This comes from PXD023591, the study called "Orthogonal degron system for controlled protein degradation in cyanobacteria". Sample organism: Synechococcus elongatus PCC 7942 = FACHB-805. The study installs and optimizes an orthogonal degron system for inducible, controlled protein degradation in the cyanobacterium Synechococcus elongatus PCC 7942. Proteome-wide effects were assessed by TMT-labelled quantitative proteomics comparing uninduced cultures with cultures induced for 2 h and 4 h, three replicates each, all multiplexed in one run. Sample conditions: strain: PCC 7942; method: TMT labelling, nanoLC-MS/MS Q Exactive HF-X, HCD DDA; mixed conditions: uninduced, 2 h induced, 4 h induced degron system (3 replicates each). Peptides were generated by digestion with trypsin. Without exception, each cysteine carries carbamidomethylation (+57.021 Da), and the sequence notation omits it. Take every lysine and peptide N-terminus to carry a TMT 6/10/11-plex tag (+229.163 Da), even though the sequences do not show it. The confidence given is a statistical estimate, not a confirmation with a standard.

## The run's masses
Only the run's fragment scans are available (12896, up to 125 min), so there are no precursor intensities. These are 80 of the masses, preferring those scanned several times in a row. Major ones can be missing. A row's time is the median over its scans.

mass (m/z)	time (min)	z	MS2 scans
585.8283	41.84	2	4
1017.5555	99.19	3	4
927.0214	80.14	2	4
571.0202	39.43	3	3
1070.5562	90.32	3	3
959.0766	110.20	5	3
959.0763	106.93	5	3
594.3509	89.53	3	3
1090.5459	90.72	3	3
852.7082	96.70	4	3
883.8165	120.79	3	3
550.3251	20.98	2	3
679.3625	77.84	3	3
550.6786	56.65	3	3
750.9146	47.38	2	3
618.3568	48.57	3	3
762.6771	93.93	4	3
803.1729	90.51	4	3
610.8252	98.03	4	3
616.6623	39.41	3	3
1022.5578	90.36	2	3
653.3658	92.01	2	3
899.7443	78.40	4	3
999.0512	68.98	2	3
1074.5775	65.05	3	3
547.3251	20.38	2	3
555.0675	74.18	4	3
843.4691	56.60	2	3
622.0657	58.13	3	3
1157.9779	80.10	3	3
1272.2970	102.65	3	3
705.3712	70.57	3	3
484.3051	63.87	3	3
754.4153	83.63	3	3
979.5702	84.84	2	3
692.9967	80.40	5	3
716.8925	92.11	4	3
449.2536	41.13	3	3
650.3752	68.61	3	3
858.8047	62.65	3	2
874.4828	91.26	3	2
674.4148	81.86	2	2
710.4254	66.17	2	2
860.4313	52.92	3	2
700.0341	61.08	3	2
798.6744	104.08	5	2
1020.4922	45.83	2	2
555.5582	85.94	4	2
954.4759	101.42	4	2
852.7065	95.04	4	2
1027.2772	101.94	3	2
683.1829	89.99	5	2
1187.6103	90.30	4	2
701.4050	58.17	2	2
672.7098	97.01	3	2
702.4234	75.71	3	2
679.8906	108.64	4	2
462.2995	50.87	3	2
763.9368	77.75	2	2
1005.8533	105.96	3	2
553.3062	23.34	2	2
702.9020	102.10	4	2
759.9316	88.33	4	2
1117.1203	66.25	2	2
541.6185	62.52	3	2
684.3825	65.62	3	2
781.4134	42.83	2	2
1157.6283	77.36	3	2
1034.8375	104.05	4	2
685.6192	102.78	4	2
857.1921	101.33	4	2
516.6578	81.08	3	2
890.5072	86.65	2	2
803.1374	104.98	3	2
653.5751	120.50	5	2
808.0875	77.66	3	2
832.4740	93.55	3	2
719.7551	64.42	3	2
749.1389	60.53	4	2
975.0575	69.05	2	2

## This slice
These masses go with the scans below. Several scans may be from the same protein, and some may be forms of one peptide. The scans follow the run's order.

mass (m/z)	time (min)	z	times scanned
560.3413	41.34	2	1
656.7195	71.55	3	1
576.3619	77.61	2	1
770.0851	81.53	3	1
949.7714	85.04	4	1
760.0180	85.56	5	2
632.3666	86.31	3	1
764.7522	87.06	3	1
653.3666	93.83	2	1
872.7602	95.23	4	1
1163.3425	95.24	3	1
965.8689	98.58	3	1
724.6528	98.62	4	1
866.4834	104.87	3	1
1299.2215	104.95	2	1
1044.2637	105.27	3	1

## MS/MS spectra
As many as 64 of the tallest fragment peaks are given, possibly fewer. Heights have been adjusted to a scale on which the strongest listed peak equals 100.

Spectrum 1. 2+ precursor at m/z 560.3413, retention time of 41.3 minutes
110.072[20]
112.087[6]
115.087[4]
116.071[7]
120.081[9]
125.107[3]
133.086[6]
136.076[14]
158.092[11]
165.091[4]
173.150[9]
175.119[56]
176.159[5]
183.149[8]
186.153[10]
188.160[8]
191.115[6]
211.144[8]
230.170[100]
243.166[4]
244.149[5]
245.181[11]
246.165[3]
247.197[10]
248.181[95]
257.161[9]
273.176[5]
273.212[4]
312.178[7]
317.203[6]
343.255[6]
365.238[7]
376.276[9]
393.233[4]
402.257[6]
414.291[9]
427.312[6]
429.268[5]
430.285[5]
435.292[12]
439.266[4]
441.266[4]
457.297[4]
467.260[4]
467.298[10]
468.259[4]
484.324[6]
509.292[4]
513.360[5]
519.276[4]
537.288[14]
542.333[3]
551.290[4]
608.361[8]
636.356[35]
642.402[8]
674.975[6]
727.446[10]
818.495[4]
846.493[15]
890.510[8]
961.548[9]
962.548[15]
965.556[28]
Candidate peptides:
#1 YGSVPIVR - secure, 99%
Assignments: 112.087 imm R-17; 136.076 imm Y; 158.092 y(1)-17; 175.119 y(1); 230.170 cleaved tag; 257.161 y(2)-17; 365.238 a(1); 393.233 b(1); 467.298 y(4)-17; 484.324 y(4); 509.292 a(3); 519.276 b(3)-18; 537.288 b(3); 608.361 a(4); 636.356 b(4); 727.446 y(7); 818.495 a(6); 846.493 b(6)

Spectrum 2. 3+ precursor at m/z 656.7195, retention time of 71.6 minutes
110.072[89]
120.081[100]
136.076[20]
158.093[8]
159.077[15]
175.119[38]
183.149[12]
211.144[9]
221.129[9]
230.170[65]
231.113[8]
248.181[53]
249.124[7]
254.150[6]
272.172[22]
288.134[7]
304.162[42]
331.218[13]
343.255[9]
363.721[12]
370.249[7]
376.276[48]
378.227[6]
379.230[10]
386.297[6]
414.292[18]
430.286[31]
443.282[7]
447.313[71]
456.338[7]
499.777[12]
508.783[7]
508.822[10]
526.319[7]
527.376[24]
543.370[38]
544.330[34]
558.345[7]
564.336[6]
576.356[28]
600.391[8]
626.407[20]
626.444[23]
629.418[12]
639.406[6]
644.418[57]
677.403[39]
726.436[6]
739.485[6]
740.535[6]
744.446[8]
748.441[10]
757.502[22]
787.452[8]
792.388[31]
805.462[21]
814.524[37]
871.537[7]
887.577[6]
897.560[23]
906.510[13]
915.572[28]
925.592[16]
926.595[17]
Candidate peptides:
#1 TVITLGTFTGATEAK - secure, 99%
Assignments: 120.081 imm F; 159.077 internal GT; 221.129 internal TF-28; 230.170 cleaved tag; 231.113 internal TF-18; 249.124 internal TF; 331.218 b(1); 376.276 y(1); 430.286 b(2); 447.313 y(2); 543.370 b(3); 558.345 y(3)-18; 576.356 y(3); 626.407 b(4)-18; 644.418 b(4); 677.403 y(4); 739.485 b(5)-18; 748.441 y(5); 757.502 b(5); 787.452 y(6)-18; 805.462 y(6); 814.524 b(6); 887.577 a(7); 897.560 b(7)-18; 906.510 y(7); 915.572 b(7)

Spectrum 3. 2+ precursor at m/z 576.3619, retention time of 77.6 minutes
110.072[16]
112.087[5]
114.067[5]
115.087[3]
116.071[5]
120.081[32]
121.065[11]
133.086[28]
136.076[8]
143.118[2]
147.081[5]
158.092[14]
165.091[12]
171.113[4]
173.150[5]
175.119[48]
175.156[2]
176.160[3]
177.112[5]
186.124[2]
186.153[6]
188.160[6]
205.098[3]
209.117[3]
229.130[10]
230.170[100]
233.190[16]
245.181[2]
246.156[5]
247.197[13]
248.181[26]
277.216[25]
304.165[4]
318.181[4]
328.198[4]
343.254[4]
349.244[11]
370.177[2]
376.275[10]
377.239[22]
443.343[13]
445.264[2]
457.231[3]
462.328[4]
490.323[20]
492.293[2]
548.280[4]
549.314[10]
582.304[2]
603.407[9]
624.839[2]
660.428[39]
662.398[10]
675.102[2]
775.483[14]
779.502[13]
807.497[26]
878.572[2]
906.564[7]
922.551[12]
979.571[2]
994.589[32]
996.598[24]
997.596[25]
Candidate peptides:
#1 FLIGFVAR - secure, 99%
Assignments: 112.087 imm R-17; 120.081 imm F; 158.092 y(1)-17; 175.119 y(1); 229.130 y(2)-17; 230.170 cleaved tag; 246.156 y(2); 304.165 internal GFV; 318.181 internal IGF; 328.198 y(3)-17; 349.244 a(1); 377.239 b(1); 462.328 a(2); 490.323 b(2); 492.293 y(4); 549.314 y(5); 603.407 b(3); 660.428 b(4); 662.398 y(6); 775.483 y(7); 779.502 a(5); 807.497 b(5); 878.572 a(6); 906.564 b(6)

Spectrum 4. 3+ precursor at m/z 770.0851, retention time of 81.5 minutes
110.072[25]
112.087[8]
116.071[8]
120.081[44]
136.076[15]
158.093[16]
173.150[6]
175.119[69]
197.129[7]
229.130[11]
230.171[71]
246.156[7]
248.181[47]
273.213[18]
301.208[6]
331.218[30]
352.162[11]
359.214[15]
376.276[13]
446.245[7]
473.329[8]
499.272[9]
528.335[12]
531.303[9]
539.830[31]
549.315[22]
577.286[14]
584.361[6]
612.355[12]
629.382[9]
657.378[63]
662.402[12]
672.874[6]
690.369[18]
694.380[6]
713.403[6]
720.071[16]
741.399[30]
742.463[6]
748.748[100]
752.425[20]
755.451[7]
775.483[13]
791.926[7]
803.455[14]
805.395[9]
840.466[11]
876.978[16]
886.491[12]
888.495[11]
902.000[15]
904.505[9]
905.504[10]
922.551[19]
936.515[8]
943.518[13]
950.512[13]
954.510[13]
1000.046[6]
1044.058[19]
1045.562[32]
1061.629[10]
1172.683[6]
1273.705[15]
Relative to scan 3, this peptide measures about 1156.52 Da heavier. The peaks in common include that scan's y(1), y(2), y(5), y(6) and y(7).
Candidate peptides:
#1 EM(ox)GLEVNPDRFLIGFVAR - secure, 99%
Assignments: 112.087 imm R-17; 120.081 imm F; 158.093 y(1)-17; 175.119 y(1); 229.130 y(2)-17; 230.171 cleaved tag; 246.156 y(2); 331.218 a(1); 359.214 b(1); 499.272 b(3)-64; 539.830 y(9)^2; 549.315 y(5); 612.355 b(4)-64; 662.402 y(6); 694.380 y(12)-17^2; 741.399 b(5)-64; 748.748 p-64^3; 752.425 y(13)^2; 775.483 y(7); 805.395 b(5); 840.466 b(6)-64; 902.000 y(16)^2; 922.551 y(8); 954.510 b(7)-64; 1061.629 y(9)-17; 1273.705 y(11)-17

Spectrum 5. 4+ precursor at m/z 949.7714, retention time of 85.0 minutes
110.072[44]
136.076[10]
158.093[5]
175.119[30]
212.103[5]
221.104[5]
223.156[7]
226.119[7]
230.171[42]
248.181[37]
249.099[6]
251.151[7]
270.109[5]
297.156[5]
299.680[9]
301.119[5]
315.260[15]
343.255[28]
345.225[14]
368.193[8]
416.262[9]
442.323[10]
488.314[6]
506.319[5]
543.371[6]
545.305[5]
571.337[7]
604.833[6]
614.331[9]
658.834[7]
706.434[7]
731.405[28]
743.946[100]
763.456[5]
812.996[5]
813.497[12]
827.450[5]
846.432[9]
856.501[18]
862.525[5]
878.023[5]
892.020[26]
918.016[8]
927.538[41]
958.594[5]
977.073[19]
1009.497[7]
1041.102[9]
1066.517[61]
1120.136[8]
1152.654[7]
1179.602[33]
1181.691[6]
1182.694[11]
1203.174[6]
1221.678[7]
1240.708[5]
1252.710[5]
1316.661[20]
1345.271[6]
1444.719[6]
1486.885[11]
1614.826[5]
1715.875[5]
Candidate peptides:
#1 IYVTLRPSVLDPAGAAVQTGLQHLGYDSVEQIR - secure, 99%
Assignments: 110.072 imm H; 136.076 imm Y; 158.093 y(1)-17; 175.119 y(1); 223.156 internal HL-28; 226.119 internal PAG; 230.171 cleaved tag; 251.151 internal HL; 297.156 internal PAGA; 315.260 a(1); 343.255 b(1); 368.193 internal PAGAA; 416.262 y(3); 488.314 b(6)^2; 506.319 b(2); 545.305 y(4); 658.834 y(11)^2; 706.434 b(4); 731.405 y(6); 743.946 b(11)^2; 846.432 y(7); 856.501 b(14)^2; 892.020 b(15)^2; 927.538 b(16)^2; 958.594 b(6)-17; 977.073 b(17)^2; 1009.497 y(8); 1041.102 b(18)^2; 1066.517 y(9); 1120.136 b(20)^2; 1179.602 y(10); 1240.708 b(22)^2; 1316.661 y(11); 1444.719 y(12); 1486.885 b(11); 1614.826 y(14); 1715.875 y(15)

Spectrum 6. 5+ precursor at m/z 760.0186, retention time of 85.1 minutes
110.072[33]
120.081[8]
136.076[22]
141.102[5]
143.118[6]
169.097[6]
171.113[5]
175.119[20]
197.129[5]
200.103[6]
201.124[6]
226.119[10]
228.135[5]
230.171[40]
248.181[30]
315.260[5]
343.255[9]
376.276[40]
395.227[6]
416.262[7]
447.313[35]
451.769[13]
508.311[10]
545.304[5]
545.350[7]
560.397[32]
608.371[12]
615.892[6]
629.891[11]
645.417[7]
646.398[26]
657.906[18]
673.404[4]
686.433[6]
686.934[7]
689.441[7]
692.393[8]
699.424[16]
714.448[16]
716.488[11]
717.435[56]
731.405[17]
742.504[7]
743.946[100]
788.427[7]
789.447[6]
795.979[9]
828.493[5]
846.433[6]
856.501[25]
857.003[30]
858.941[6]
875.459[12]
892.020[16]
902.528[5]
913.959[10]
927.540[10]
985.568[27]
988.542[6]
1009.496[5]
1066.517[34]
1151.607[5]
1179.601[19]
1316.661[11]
Same neutral mass as scan 5, at another charge and at about the same time. Shared peaks include that scan's y(3), y(4), y(6), y(7), y(8), y(9), y(10) and y(11).
Candidate peptides:
#1 IYVTLRPSVLDPAGAAVQTGLQHLGYDSVEQIR - secure, 99%
Assignments: 110.072 imm H; 136.076 imm Y; 175.119 y(1); 200.103 internal AGA; 226.119 internal PAG; 230.171 cleaved tag; 315.260 a(1); 343.255 b(1); 416.262 y(3); 545.304 y(4); 629.891 b(9)^2; 686.433 b(10)^2; 686.934 b(10)^2 iso1; 731.405 y(6); 743.946 b(11)^2; 846.433 y(7); 856.501 b(14)^2; 857.003 b(14)^2 iso1; 892.020 b(15)^2; 913.959 y(16)-17^2; 927.540 b(16)^2; 1009.496 y(8); 1066.517 y(9); 1179.601 y(10); 1316.661 y(11)

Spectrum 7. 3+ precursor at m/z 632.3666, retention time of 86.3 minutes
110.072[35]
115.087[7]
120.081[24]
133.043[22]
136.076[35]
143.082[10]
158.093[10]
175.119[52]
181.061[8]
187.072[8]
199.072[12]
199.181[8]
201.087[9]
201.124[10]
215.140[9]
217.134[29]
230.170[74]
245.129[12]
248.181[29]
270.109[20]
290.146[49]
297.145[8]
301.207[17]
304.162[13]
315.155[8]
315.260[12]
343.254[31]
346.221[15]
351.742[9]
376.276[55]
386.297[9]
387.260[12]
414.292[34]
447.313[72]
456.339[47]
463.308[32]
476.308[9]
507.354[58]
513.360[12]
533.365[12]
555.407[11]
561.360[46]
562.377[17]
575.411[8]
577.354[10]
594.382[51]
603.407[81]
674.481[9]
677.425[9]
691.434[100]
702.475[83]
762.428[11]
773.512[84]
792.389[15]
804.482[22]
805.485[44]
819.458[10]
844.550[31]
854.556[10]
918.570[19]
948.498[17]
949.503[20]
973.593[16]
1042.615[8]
Candidate peptides:
#1 ILFVAAECAPFAK - secure, 99%
Assignments: 115.087 internal AA-28; 120.081 imm F; 133.043 imm C(cam); 143.082 internal AA; 201.087 internal AE; 217.134 internal PF-28; 230.170 cleaved tag; 245.129 internal PF; 315.260 a(1); 343.254 b(1); 346.221 y(4)^2; 376.276 y(1); 447.313 y(2); 456.339 b(2); 575.411 a(3); 577.354 y(3)-17; 594.382 y(3); 603.407 b(3); 674.481 a(4); 691.434 y(4); 702.475 b(4); 773.512 b(5); 844.550 b(6); 973.593 b(7)

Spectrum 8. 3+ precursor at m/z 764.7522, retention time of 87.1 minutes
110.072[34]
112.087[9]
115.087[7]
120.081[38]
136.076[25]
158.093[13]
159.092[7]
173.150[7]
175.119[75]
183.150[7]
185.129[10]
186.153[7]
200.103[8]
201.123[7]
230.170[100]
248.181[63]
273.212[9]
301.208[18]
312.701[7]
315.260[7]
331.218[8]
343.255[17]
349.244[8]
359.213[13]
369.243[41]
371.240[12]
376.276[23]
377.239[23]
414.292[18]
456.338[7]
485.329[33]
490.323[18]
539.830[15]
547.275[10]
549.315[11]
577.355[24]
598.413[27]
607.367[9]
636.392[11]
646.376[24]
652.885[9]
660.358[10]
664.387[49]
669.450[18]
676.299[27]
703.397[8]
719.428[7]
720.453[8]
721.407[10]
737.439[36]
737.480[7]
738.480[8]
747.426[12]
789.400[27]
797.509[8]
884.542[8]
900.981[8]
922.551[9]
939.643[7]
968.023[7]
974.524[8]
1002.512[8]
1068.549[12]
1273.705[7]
Compared with scan 4, the neutral mass is about 16.00 Da lighter. Shared peaks include scan 4's b(1), y(1), y(5), y(8) and y(9)^2. Shifted by that mass: scan 4's b(5) to 789.400.
Candidate peptides:
#1 EMGLEVNPDRFLIGFVAR - secure, 99%
Assignments: 112.087 imm R-17; 120.081 imm F; 158.093 y(1)-17; 175.119 y(1); 230.170 cleaved tag; 331.218 a(1); 359.213 b(1); 539.830 y(9)^2; 547.275 b(3); 549.315 y(5); 660.358 b(4); 789.400 b(5); 900.981 b(14)^2; 922.551 y(8); 974.524 b(15)^2; 1002.512 b(7); 1273.705 y(11)-17
Likely co-fragmented peptide: AIAIAQSLEAELDLPRPVR, 3+, precursor 764.45. Ions: 371.240 y(3); 414.292 b(2); 485.329 b(3); 598.413 b(4); 669.450 b(5); 737.480 y(6); 797.509 b(6); 884.542 b(7)

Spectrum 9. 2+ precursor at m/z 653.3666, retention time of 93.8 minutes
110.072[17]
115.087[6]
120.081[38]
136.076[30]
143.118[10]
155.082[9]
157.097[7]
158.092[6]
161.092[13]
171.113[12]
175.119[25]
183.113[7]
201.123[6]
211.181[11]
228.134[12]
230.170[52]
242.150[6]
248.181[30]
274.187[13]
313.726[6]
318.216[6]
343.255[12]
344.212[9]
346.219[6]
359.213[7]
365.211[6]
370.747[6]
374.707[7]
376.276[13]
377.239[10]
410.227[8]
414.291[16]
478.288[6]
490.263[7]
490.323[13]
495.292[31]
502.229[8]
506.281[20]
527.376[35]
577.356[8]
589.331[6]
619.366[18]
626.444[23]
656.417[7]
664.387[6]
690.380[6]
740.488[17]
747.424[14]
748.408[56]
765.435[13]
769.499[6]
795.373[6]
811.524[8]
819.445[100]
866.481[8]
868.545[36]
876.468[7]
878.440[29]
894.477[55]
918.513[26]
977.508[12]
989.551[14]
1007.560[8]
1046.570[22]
Candidate peptides:
#1 FELEAVAGVAA - secure, 99%
Assignments: 120.081 imm F; 161.092 y(2); 228.134 internal VAG; 230.170 cleaved tag; 242.150 y(3)-18; 377.239 b(1); 478.288 a(2); 506.281 b(2); 619.366 b(3); 748.408 b(4); 819.445 b(5); 918.513 b(6); 989.551 b(7); 1046.570 b(8)

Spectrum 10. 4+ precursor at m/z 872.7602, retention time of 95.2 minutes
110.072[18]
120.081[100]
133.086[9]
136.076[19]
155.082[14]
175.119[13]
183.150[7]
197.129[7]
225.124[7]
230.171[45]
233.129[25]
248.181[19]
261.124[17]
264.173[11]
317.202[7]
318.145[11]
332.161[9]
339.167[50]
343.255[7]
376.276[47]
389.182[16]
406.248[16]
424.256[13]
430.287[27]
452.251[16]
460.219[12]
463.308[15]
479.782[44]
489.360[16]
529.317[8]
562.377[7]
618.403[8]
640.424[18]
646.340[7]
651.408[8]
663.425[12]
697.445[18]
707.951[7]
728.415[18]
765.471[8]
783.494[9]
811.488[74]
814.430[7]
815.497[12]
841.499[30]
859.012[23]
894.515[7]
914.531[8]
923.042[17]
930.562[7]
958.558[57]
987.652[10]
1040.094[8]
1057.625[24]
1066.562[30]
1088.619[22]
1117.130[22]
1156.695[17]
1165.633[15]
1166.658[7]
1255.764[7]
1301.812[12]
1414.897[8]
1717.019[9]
Candidate peptides:
#1 SLPLGNFVVVGPYAQSSQLNTVLQTLRK - secure, 98%
Assignments: 120.081 imm F; 136.076 imm Y; 155.082 internal GP; 230.171 cleaved tag; 233.129 internal PY-28; 261.124 internal PY; 317.202 b(1); 318.145 internal GPY; 332.161 internal PYA; 376.276 y(1); 389.182 internal GPYA; 430.287 b(2); 460.219 internal PYAQ; 640.424 b(4); 651.408 y(9)^2; 697.445 b(5); 707.951 y(10)^2; 783.494 a(6); 811.488 b(6); 815.497 y(12)^2; 859.012 y(13)^2; 914.531 y(14)-17^2; 923.042 y(14)^2; 930.562 a(7); 958.558 b(7); 987.652 y(6); 1040.094 y(16)^2; 1057.625 b(8); 1088.619 y(17)^2; 1117.130 y(18)^2; 1156.695 b(9); 1166.658 y(19)^2; 1255.764 b(10); 1301.812 y(9); 1414.897 y(10); 1717.019 y(13)
Likely co-fragmented peptide: DVVNAIPYQAIQQGLLTVSK, 3+, precursor 872.51. Ions: 463.308 y(2); 562.377 y(3); 663.425 y(4); 728.415 b(5); 841.499 b(6)

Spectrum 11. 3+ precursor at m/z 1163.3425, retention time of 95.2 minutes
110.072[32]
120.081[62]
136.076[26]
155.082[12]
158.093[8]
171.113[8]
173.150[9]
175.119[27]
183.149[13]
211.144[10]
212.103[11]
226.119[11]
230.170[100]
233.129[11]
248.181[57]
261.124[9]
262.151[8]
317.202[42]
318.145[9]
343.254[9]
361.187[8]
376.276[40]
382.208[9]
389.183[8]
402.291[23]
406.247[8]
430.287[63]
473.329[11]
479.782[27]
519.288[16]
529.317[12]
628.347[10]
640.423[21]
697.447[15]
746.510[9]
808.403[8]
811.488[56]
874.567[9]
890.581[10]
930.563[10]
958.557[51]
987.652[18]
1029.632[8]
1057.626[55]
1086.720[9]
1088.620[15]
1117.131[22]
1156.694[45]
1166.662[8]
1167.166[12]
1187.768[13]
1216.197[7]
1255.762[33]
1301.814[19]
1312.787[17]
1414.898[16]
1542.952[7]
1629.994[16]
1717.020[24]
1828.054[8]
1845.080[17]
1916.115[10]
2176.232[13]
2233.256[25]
Same neutral mass as scan 10, in a different charge state and at about the same time. Shared peaks include scan 10's y(1), y(6), y(9), y(10), y(13), y(17)^2, y(18)^2 and y(19)^2.
Candidate peptides:
#1 SLPLGNFVVVGPYAQSSQLNTVLQTLRK - secure, 99%
Assignments: 120.081 imm F; 136.076 imm Y; 155.082 internal GP; 171.113 internal LG; 183.149 internal LP-28; 211.144 internal LP; 230.170 cleaved tag; 233.129 internal PY-28; 261.124 internal PY; 317.202 b(1); 318.145 internal GPY; 361.187 internal NFV; 376.276 y(1); 382.208 internal PLGN; 389.183 internal GPYA; 402.291 a(2); 430.287 b(2); 628.347 internal PLGNFV; 640.423 b(4); 697.447 b(5); 746.510 y(4); 811.488 b(6); 874.567 y(5); 930.563 a(7); 958.557 b(7); 987.652 y(6); 1029.632 a(8); 1057.626 b(8); 1086.720 y(7); 1088.620 y(17)^2; 1117.131 y(18)^2; 1156.694 b(9); 1166.662 y(19)^2; 1167.166 y(19)^2 iso1; 1187.768 y(8); 1216.197 y(20)^2; 1255.762 b(10); 1301.814 y(9); 1312.787 b(11); 1414.898 y(10); 1542.952 y(11); 1629.994 y(12); 1717.020 y(13); 1828.054 y(14)-17; 1845.080 y(14); 1916.115 y(15); 2176.232 y(17); 2233.256 y(18)

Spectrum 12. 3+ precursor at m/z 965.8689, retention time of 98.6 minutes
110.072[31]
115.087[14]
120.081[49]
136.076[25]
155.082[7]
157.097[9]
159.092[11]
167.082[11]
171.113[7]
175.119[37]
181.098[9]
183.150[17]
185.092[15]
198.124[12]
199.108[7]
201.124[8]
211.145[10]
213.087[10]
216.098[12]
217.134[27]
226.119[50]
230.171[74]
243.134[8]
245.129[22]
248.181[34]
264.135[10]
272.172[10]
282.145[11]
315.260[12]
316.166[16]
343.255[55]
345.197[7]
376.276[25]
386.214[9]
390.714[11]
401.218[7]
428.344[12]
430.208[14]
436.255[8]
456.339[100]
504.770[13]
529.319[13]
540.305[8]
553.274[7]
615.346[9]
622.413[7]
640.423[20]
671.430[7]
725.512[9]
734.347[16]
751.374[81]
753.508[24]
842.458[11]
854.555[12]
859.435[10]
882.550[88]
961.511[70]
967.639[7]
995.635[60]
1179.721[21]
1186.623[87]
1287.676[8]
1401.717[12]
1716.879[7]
Candidate peptides:
#1 LIPSLELPSPFANTPQPIPTTYNR - secure, 99%
Assignments: 120.081 imm F; 136.076 imm Y; 157.097 internal PS-28; 167.082 internal PS-18; 171.113 internal TP-28; 175.119 y(1); 181.098 internal TP-18; 183.150 internal IP-28; 185.092 internal PS; 198.124 internal PQ-28; 199.108 internal TP; 201.124 internal SL; 211.145 internal IP; 216.098 internal NT; 217.134 internal PF-28; 226.119 internal PQ; 230.171 cleaved tag; 243.134 internal LE; 245.129 internal PF; 264.135 internal PSP-18; 282.145 internal PSP; 315.260 a(1); 316.166 internal PFA; 343.255 b(1); 428.344 a(2); 430.208 internal PFAN; 436.255 internal PQPI; 456.339 b(2); 540.305 internal PSLEL; 553.274 y(4); 622.413 b(4)-18; 640.423 b(4); 725.512 a(5); 734.347 y(6)-17; 751.374 y(6); 753.508 b(5); 854.555 a(6); 882.550 b(6); 961.511 y(8); 967.639 a(7); 995.635 b(7); 1179.721 b(9); 1186.623 y(10); 1287.676 y(11); 1401.717 y(12); 1716.879 y(15)

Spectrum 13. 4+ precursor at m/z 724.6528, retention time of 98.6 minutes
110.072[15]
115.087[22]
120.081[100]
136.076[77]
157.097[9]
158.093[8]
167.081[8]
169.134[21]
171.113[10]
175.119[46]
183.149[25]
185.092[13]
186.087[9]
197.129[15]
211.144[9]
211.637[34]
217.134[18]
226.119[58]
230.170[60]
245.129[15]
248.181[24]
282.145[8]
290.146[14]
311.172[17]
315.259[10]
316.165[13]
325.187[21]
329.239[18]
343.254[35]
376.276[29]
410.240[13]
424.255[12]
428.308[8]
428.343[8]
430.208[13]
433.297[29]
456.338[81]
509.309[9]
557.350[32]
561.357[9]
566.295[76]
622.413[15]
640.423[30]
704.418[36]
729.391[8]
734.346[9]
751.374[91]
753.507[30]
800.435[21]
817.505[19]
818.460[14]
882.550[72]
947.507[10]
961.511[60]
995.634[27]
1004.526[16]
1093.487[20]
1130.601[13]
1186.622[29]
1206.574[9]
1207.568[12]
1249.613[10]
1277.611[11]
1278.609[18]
The same neutral mass as scan 12, in a different charge state and at about the same time. Recurring here: that scan's b(4), b(5), b(6), b(7), y(1), y(6), y(8) and y(10).
Candidate peptides:
#1 LIPSLELPSPFANTPQPIPTTYNR - probable, 90%
Assignments: 120.081 imm F; 136.076 imm Y; 157.097 internal PS-28; 158.093 y(1)-17; 167.081 internal PS-18; 175.119 y(1); 183.149 internal IP-28; 185.092 internal PS; 186.087 internal AN; 211.144 internal IP; 217.134 internal PF-28; 226.119 internal PQ; 230.170 cleaved tag; 245.129 internal PF; 282.145 internal PSP; 315.259 a(1); 316.165 internal PFA; 343.254 b(1); 428.343 a(2); 430.208 internal PFAN; 456.338 b(2); 622.413 b(4)-18; 640.423 b(4); 734.346 y(6)-17; 751.374 y(6); 753.507 b(5); 882.550 b(6); 961.511 y(8); 995.634 b(7); 1186.622 y(10)

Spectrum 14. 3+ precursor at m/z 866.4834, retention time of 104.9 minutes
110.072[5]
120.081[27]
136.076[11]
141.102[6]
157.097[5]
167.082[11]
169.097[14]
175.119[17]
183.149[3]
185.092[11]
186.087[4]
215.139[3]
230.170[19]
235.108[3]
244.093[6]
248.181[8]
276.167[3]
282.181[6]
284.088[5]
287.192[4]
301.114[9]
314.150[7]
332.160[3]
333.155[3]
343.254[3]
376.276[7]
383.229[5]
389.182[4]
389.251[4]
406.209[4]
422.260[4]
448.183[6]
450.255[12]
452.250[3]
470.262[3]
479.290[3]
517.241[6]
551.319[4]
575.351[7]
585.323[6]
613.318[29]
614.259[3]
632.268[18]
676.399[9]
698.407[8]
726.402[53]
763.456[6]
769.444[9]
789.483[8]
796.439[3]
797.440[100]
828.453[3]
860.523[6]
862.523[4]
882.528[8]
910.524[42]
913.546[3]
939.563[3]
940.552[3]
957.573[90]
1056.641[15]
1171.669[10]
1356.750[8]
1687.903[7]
Candidate peptides:
#1 GYYLAIPSFGQDVPALTSVLTR - secure, 99%
Assignments: 120.081 imm F; 136.076 imm Y; 141.102 internal PA-28; 157.097 internal PS-28; 167.082 internal PS-18; 169.097 internal PA; 175.119 y(1); 185.092 internal PS; 186.087 internal GQ; 215.139 internal LT; 230.170 cleaved tag; 235.108 internal SF; 244.093 internal QD; 276.167 y(2); 282.181 internal AIP; 287.192 b(1); 301.114 internal GQD; 314.150 internal PSF-18; 332.160 internal PSF; 333.155 internal FGQ; 383.229 internal PALT; 389.182 internal PSFG; 389.251 y(3); 422.260 a(2); 448.183 internal FGQD; 450.255 b(2); 470.262 internal PALTS; 479.290 y(9)^2; 517.241 internal PSFGQ; 575.351 y(5); 585.323 a(3); 613.318 b(3); 632.268 internal PSFGQD; 676.399 y(6); 698.407 a(4); 726.402 b(4); 769.444 a(5); 789.483 y(7); 797.440 b(5); 860.523 y(8); 882.528 a(6); 910.524 b(6); 939.563 y(9)-18; 940.552 y(9)-17; 957.573 y(9); 1056.641 y(10); 1171.669 y(11); 1356.750 y(13); 1687.903 y(16)

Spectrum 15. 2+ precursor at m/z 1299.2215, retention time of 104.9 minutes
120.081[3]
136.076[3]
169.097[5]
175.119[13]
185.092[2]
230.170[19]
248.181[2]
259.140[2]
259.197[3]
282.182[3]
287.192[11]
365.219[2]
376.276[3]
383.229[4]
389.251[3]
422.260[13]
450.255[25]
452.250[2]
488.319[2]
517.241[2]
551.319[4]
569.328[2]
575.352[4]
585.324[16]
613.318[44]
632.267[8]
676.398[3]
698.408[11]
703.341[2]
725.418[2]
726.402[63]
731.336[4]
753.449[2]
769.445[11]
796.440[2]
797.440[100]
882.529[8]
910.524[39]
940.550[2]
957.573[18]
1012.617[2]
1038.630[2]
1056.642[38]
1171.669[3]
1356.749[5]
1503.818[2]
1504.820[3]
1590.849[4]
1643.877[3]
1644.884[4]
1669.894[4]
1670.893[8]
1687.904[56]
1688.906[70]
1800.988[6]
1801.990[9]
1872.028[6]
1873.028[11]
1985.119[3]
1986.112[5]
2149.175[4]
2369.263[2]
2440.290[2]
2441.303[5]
Same neutral mass as scan 14, at another charge and at about the same time. The peaks in common include scan 14's y(3), y(5), y(6), y(9), y(10), y(11), y(13) and y(16).
Candidate peptides:
#1 GYYLAIPSFGQDVPALTSVLTR - secure, 99%
Assignments: 120.081 imm F; 136.076 imm Y; 169.097 internal PA; 175.119 y(1); 185.092 internal PS; 230.170 cleaved tag; 259.140 y(2)-17; 259.197 a(1); 282.182 internal AIP; 287.192 b(1); 383.229 internal PALT; 389.251 y(3); 422.260 a(2); 450.255 b(2); 488.319 y(4); 517.241 internal PSFGQ; 569.328 internal PALTSV; 575.352 y(5); 585.324 a(3); 613.318 b(3); 632.267 internal PSFGQD; 676.398 y(6); 698.408 a(4); 726.402 b(4); 769.445 a(5); 797.440 b(5); 882.529 a(6); 910.524 b(6); 940.550 y(9)-17; 957.573 y(9); 1038.630 y(10)-18; 1056.642 y(10); 1171.669 y(11); 1356.749 y(13); 1503.818 y(14); 1504.820 y(14) iso1; 1590.849 y(15); 1669.894 y(16)-18; 1670.893 y(16)-18 iso1; 1687.904 y(16); 1688.906 y(16) iso1; 1800.988 y(17); 1801.990 y(17) iso1; 1872.028 y(18); 1873.028 y(18) iso1; 1985.119 y(19); 1986.112 y(19) iso1

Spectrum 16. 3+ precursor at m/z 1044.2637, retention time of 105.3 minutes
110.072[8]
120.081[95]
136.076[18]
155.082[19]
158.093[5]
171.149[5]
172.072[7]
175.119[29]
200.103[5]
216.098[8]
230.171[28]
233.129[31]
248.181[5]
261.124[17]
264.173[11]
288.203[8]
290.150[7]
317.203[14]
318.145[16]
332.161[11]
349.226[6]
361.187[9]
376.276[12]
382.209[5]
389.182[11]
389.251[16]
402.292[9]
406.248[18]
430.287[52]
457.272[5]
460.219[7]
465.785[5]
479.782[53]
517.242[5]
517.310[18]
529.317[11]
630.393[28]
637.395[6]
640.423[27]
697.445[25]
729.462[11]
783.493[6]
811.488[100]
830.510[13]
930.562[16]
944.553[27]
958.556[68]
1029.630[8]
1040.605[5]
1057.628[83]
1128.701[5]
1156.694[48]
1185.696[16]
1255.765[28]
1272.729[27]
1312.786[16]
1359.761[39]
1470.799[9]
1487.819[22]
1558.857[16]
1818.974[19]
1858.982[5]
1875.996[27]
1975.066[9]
Against scan 11, the neutral mass is about 357.24 Da lighter. Shared peaks include that scan's b(4), b(5), b(6), b(7), b(8), b(9), b(10) and b(11). Moved by the same mass: scan 11's y(11) to 1185.696 (y(10) here), y(13) to 1359.761 (y(12) here), y(14) to 1487.819 (y(13) here), y(15) to 1558.857 (y(14) here), y(17) to 1818.974 (y(16) here).
Candidate peptides:
#1 SLPLGNFVVVGPYAQSSQLNTVLQTLR - probable, 90%
Assignments: 120.081 imm F; 136.076 imm Y; 155.082 internal GP; 158.093 y(1)-17; 172.072 internal GN; 175.119 y(1); 200.103 internal AQ; 216.098 internal QS; 230.171 cleaved tag; 233.129 internal PY-28; 261.124 internal PY; 288.203 y(2); 317.203 b(1); 318.145 internal GPY; 332.161 internal PYA; 361.187 internal NFV; 382.209 internal PLGN; 389.182 internal GPYA; 389.251 y(3); 402.292 a(2); 430.287 b(2); 460.219 internal PYAQ; 517.310 y(4); 630.393 y(5); 640.423 b(4); 697.445 b(5); 729.462 y(6); 783.493 a(6); 811.488 b(6); 830.510 y(7); 930.562 a(7); 944.553 y(8); 958.556 b(7); 1029.630 a(8); 1040.605 b(8)-17; 1057.628 b(8); 1128.701 a(9); 1156.694 b(9); 1185.696 y(10); 1255.765 b(10); 1272.729 y(11); 1312.786 b(11); 1359.761 y(12); 1470.799 y(13)-17; 1487.819 y(13); 1558.857 y(14); 1818.974 y(16); 1858.982 y(17)-17; 1875.996 y(17); 1975.066 y(18)

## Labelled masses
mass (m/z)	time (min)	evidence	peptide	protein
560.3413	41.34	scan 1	YGSVPIVR	glgA
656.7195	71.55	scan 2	TVITLGTFTGATEAK	SPOR domain-containing protein (Q31N31)
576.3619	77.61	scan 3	FLIGFVAR	glgA
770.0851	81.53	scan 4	EM(ox)GLEVNPDRFLIGFVAR	glgA
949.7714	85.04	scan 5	IYVTLRPSVLDPAGAAVQTGLQHLGYDSVEQIR	purS
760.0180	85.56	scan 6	IYVTLRPSVLDPAGAAVQTGLQHLGYDSVEQIR	purS
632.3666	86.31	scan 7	ILFVAAECAPFAK	glgA
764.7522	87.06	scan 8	EMGLEVNPDRFLIGFVAR	glgA
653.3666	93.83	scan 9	FELEAVAGVAA	purS
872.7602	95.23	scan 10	SLPLGNFVVVGPYAQSSQLNTVLQTLRK	SPOR domain-containing protein (Q31N31)
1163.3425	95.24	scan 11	SLPLGNFVVVGPYAQSSQLNTVLQTLRK	SPOR domain-containing protein (Q31N31)
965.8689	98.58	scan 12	LIPSLELPSPFANTPQPIPTTYNR	SPOR domain-containing protein (Q31N31)
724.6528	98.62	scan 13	LIPSLELPSPFANTPQPIPTTYNR	SPOR domain-containing protein (Q31N31)
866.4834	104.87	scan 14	GYYLAIPSFGQDVPALTSVLTR	SPOR domain-containing protein (Q31N31)
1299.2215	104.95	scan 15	GYYLAIPSFGQDVPALTSVLTR	SPOR domain-containing protein (Q31N31)
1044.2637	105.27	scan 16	SLPLGNFVVVGPYAQSSQLNTVLQTLR	SPOR domain-containing protein (Q31N31)

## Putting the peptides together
- Scans 1, 3, 4, 7 and 8: 4 peptides of Glycogen synthase (glgA, Q935Y7). These scans cover residues 3-15, 263-280 and 370-377 of its 465 residues.
- Scans 2, 10, 11, 12, 13, 14, 15 and 16: 5 peptides of SPOR domain-containing protein (Synpcc7942_1508, Q31N31). These scans cover residues 108-122, 145-190 and 202-229 of its 241 residues.
- Scans 5, 6 and 9: 2 peptides of Phosphoribosylformylglycinamidine synthase subunit PurS (purS, Q31Q19). These scans cover residues 8-40 and 79-89 of its 89 residues.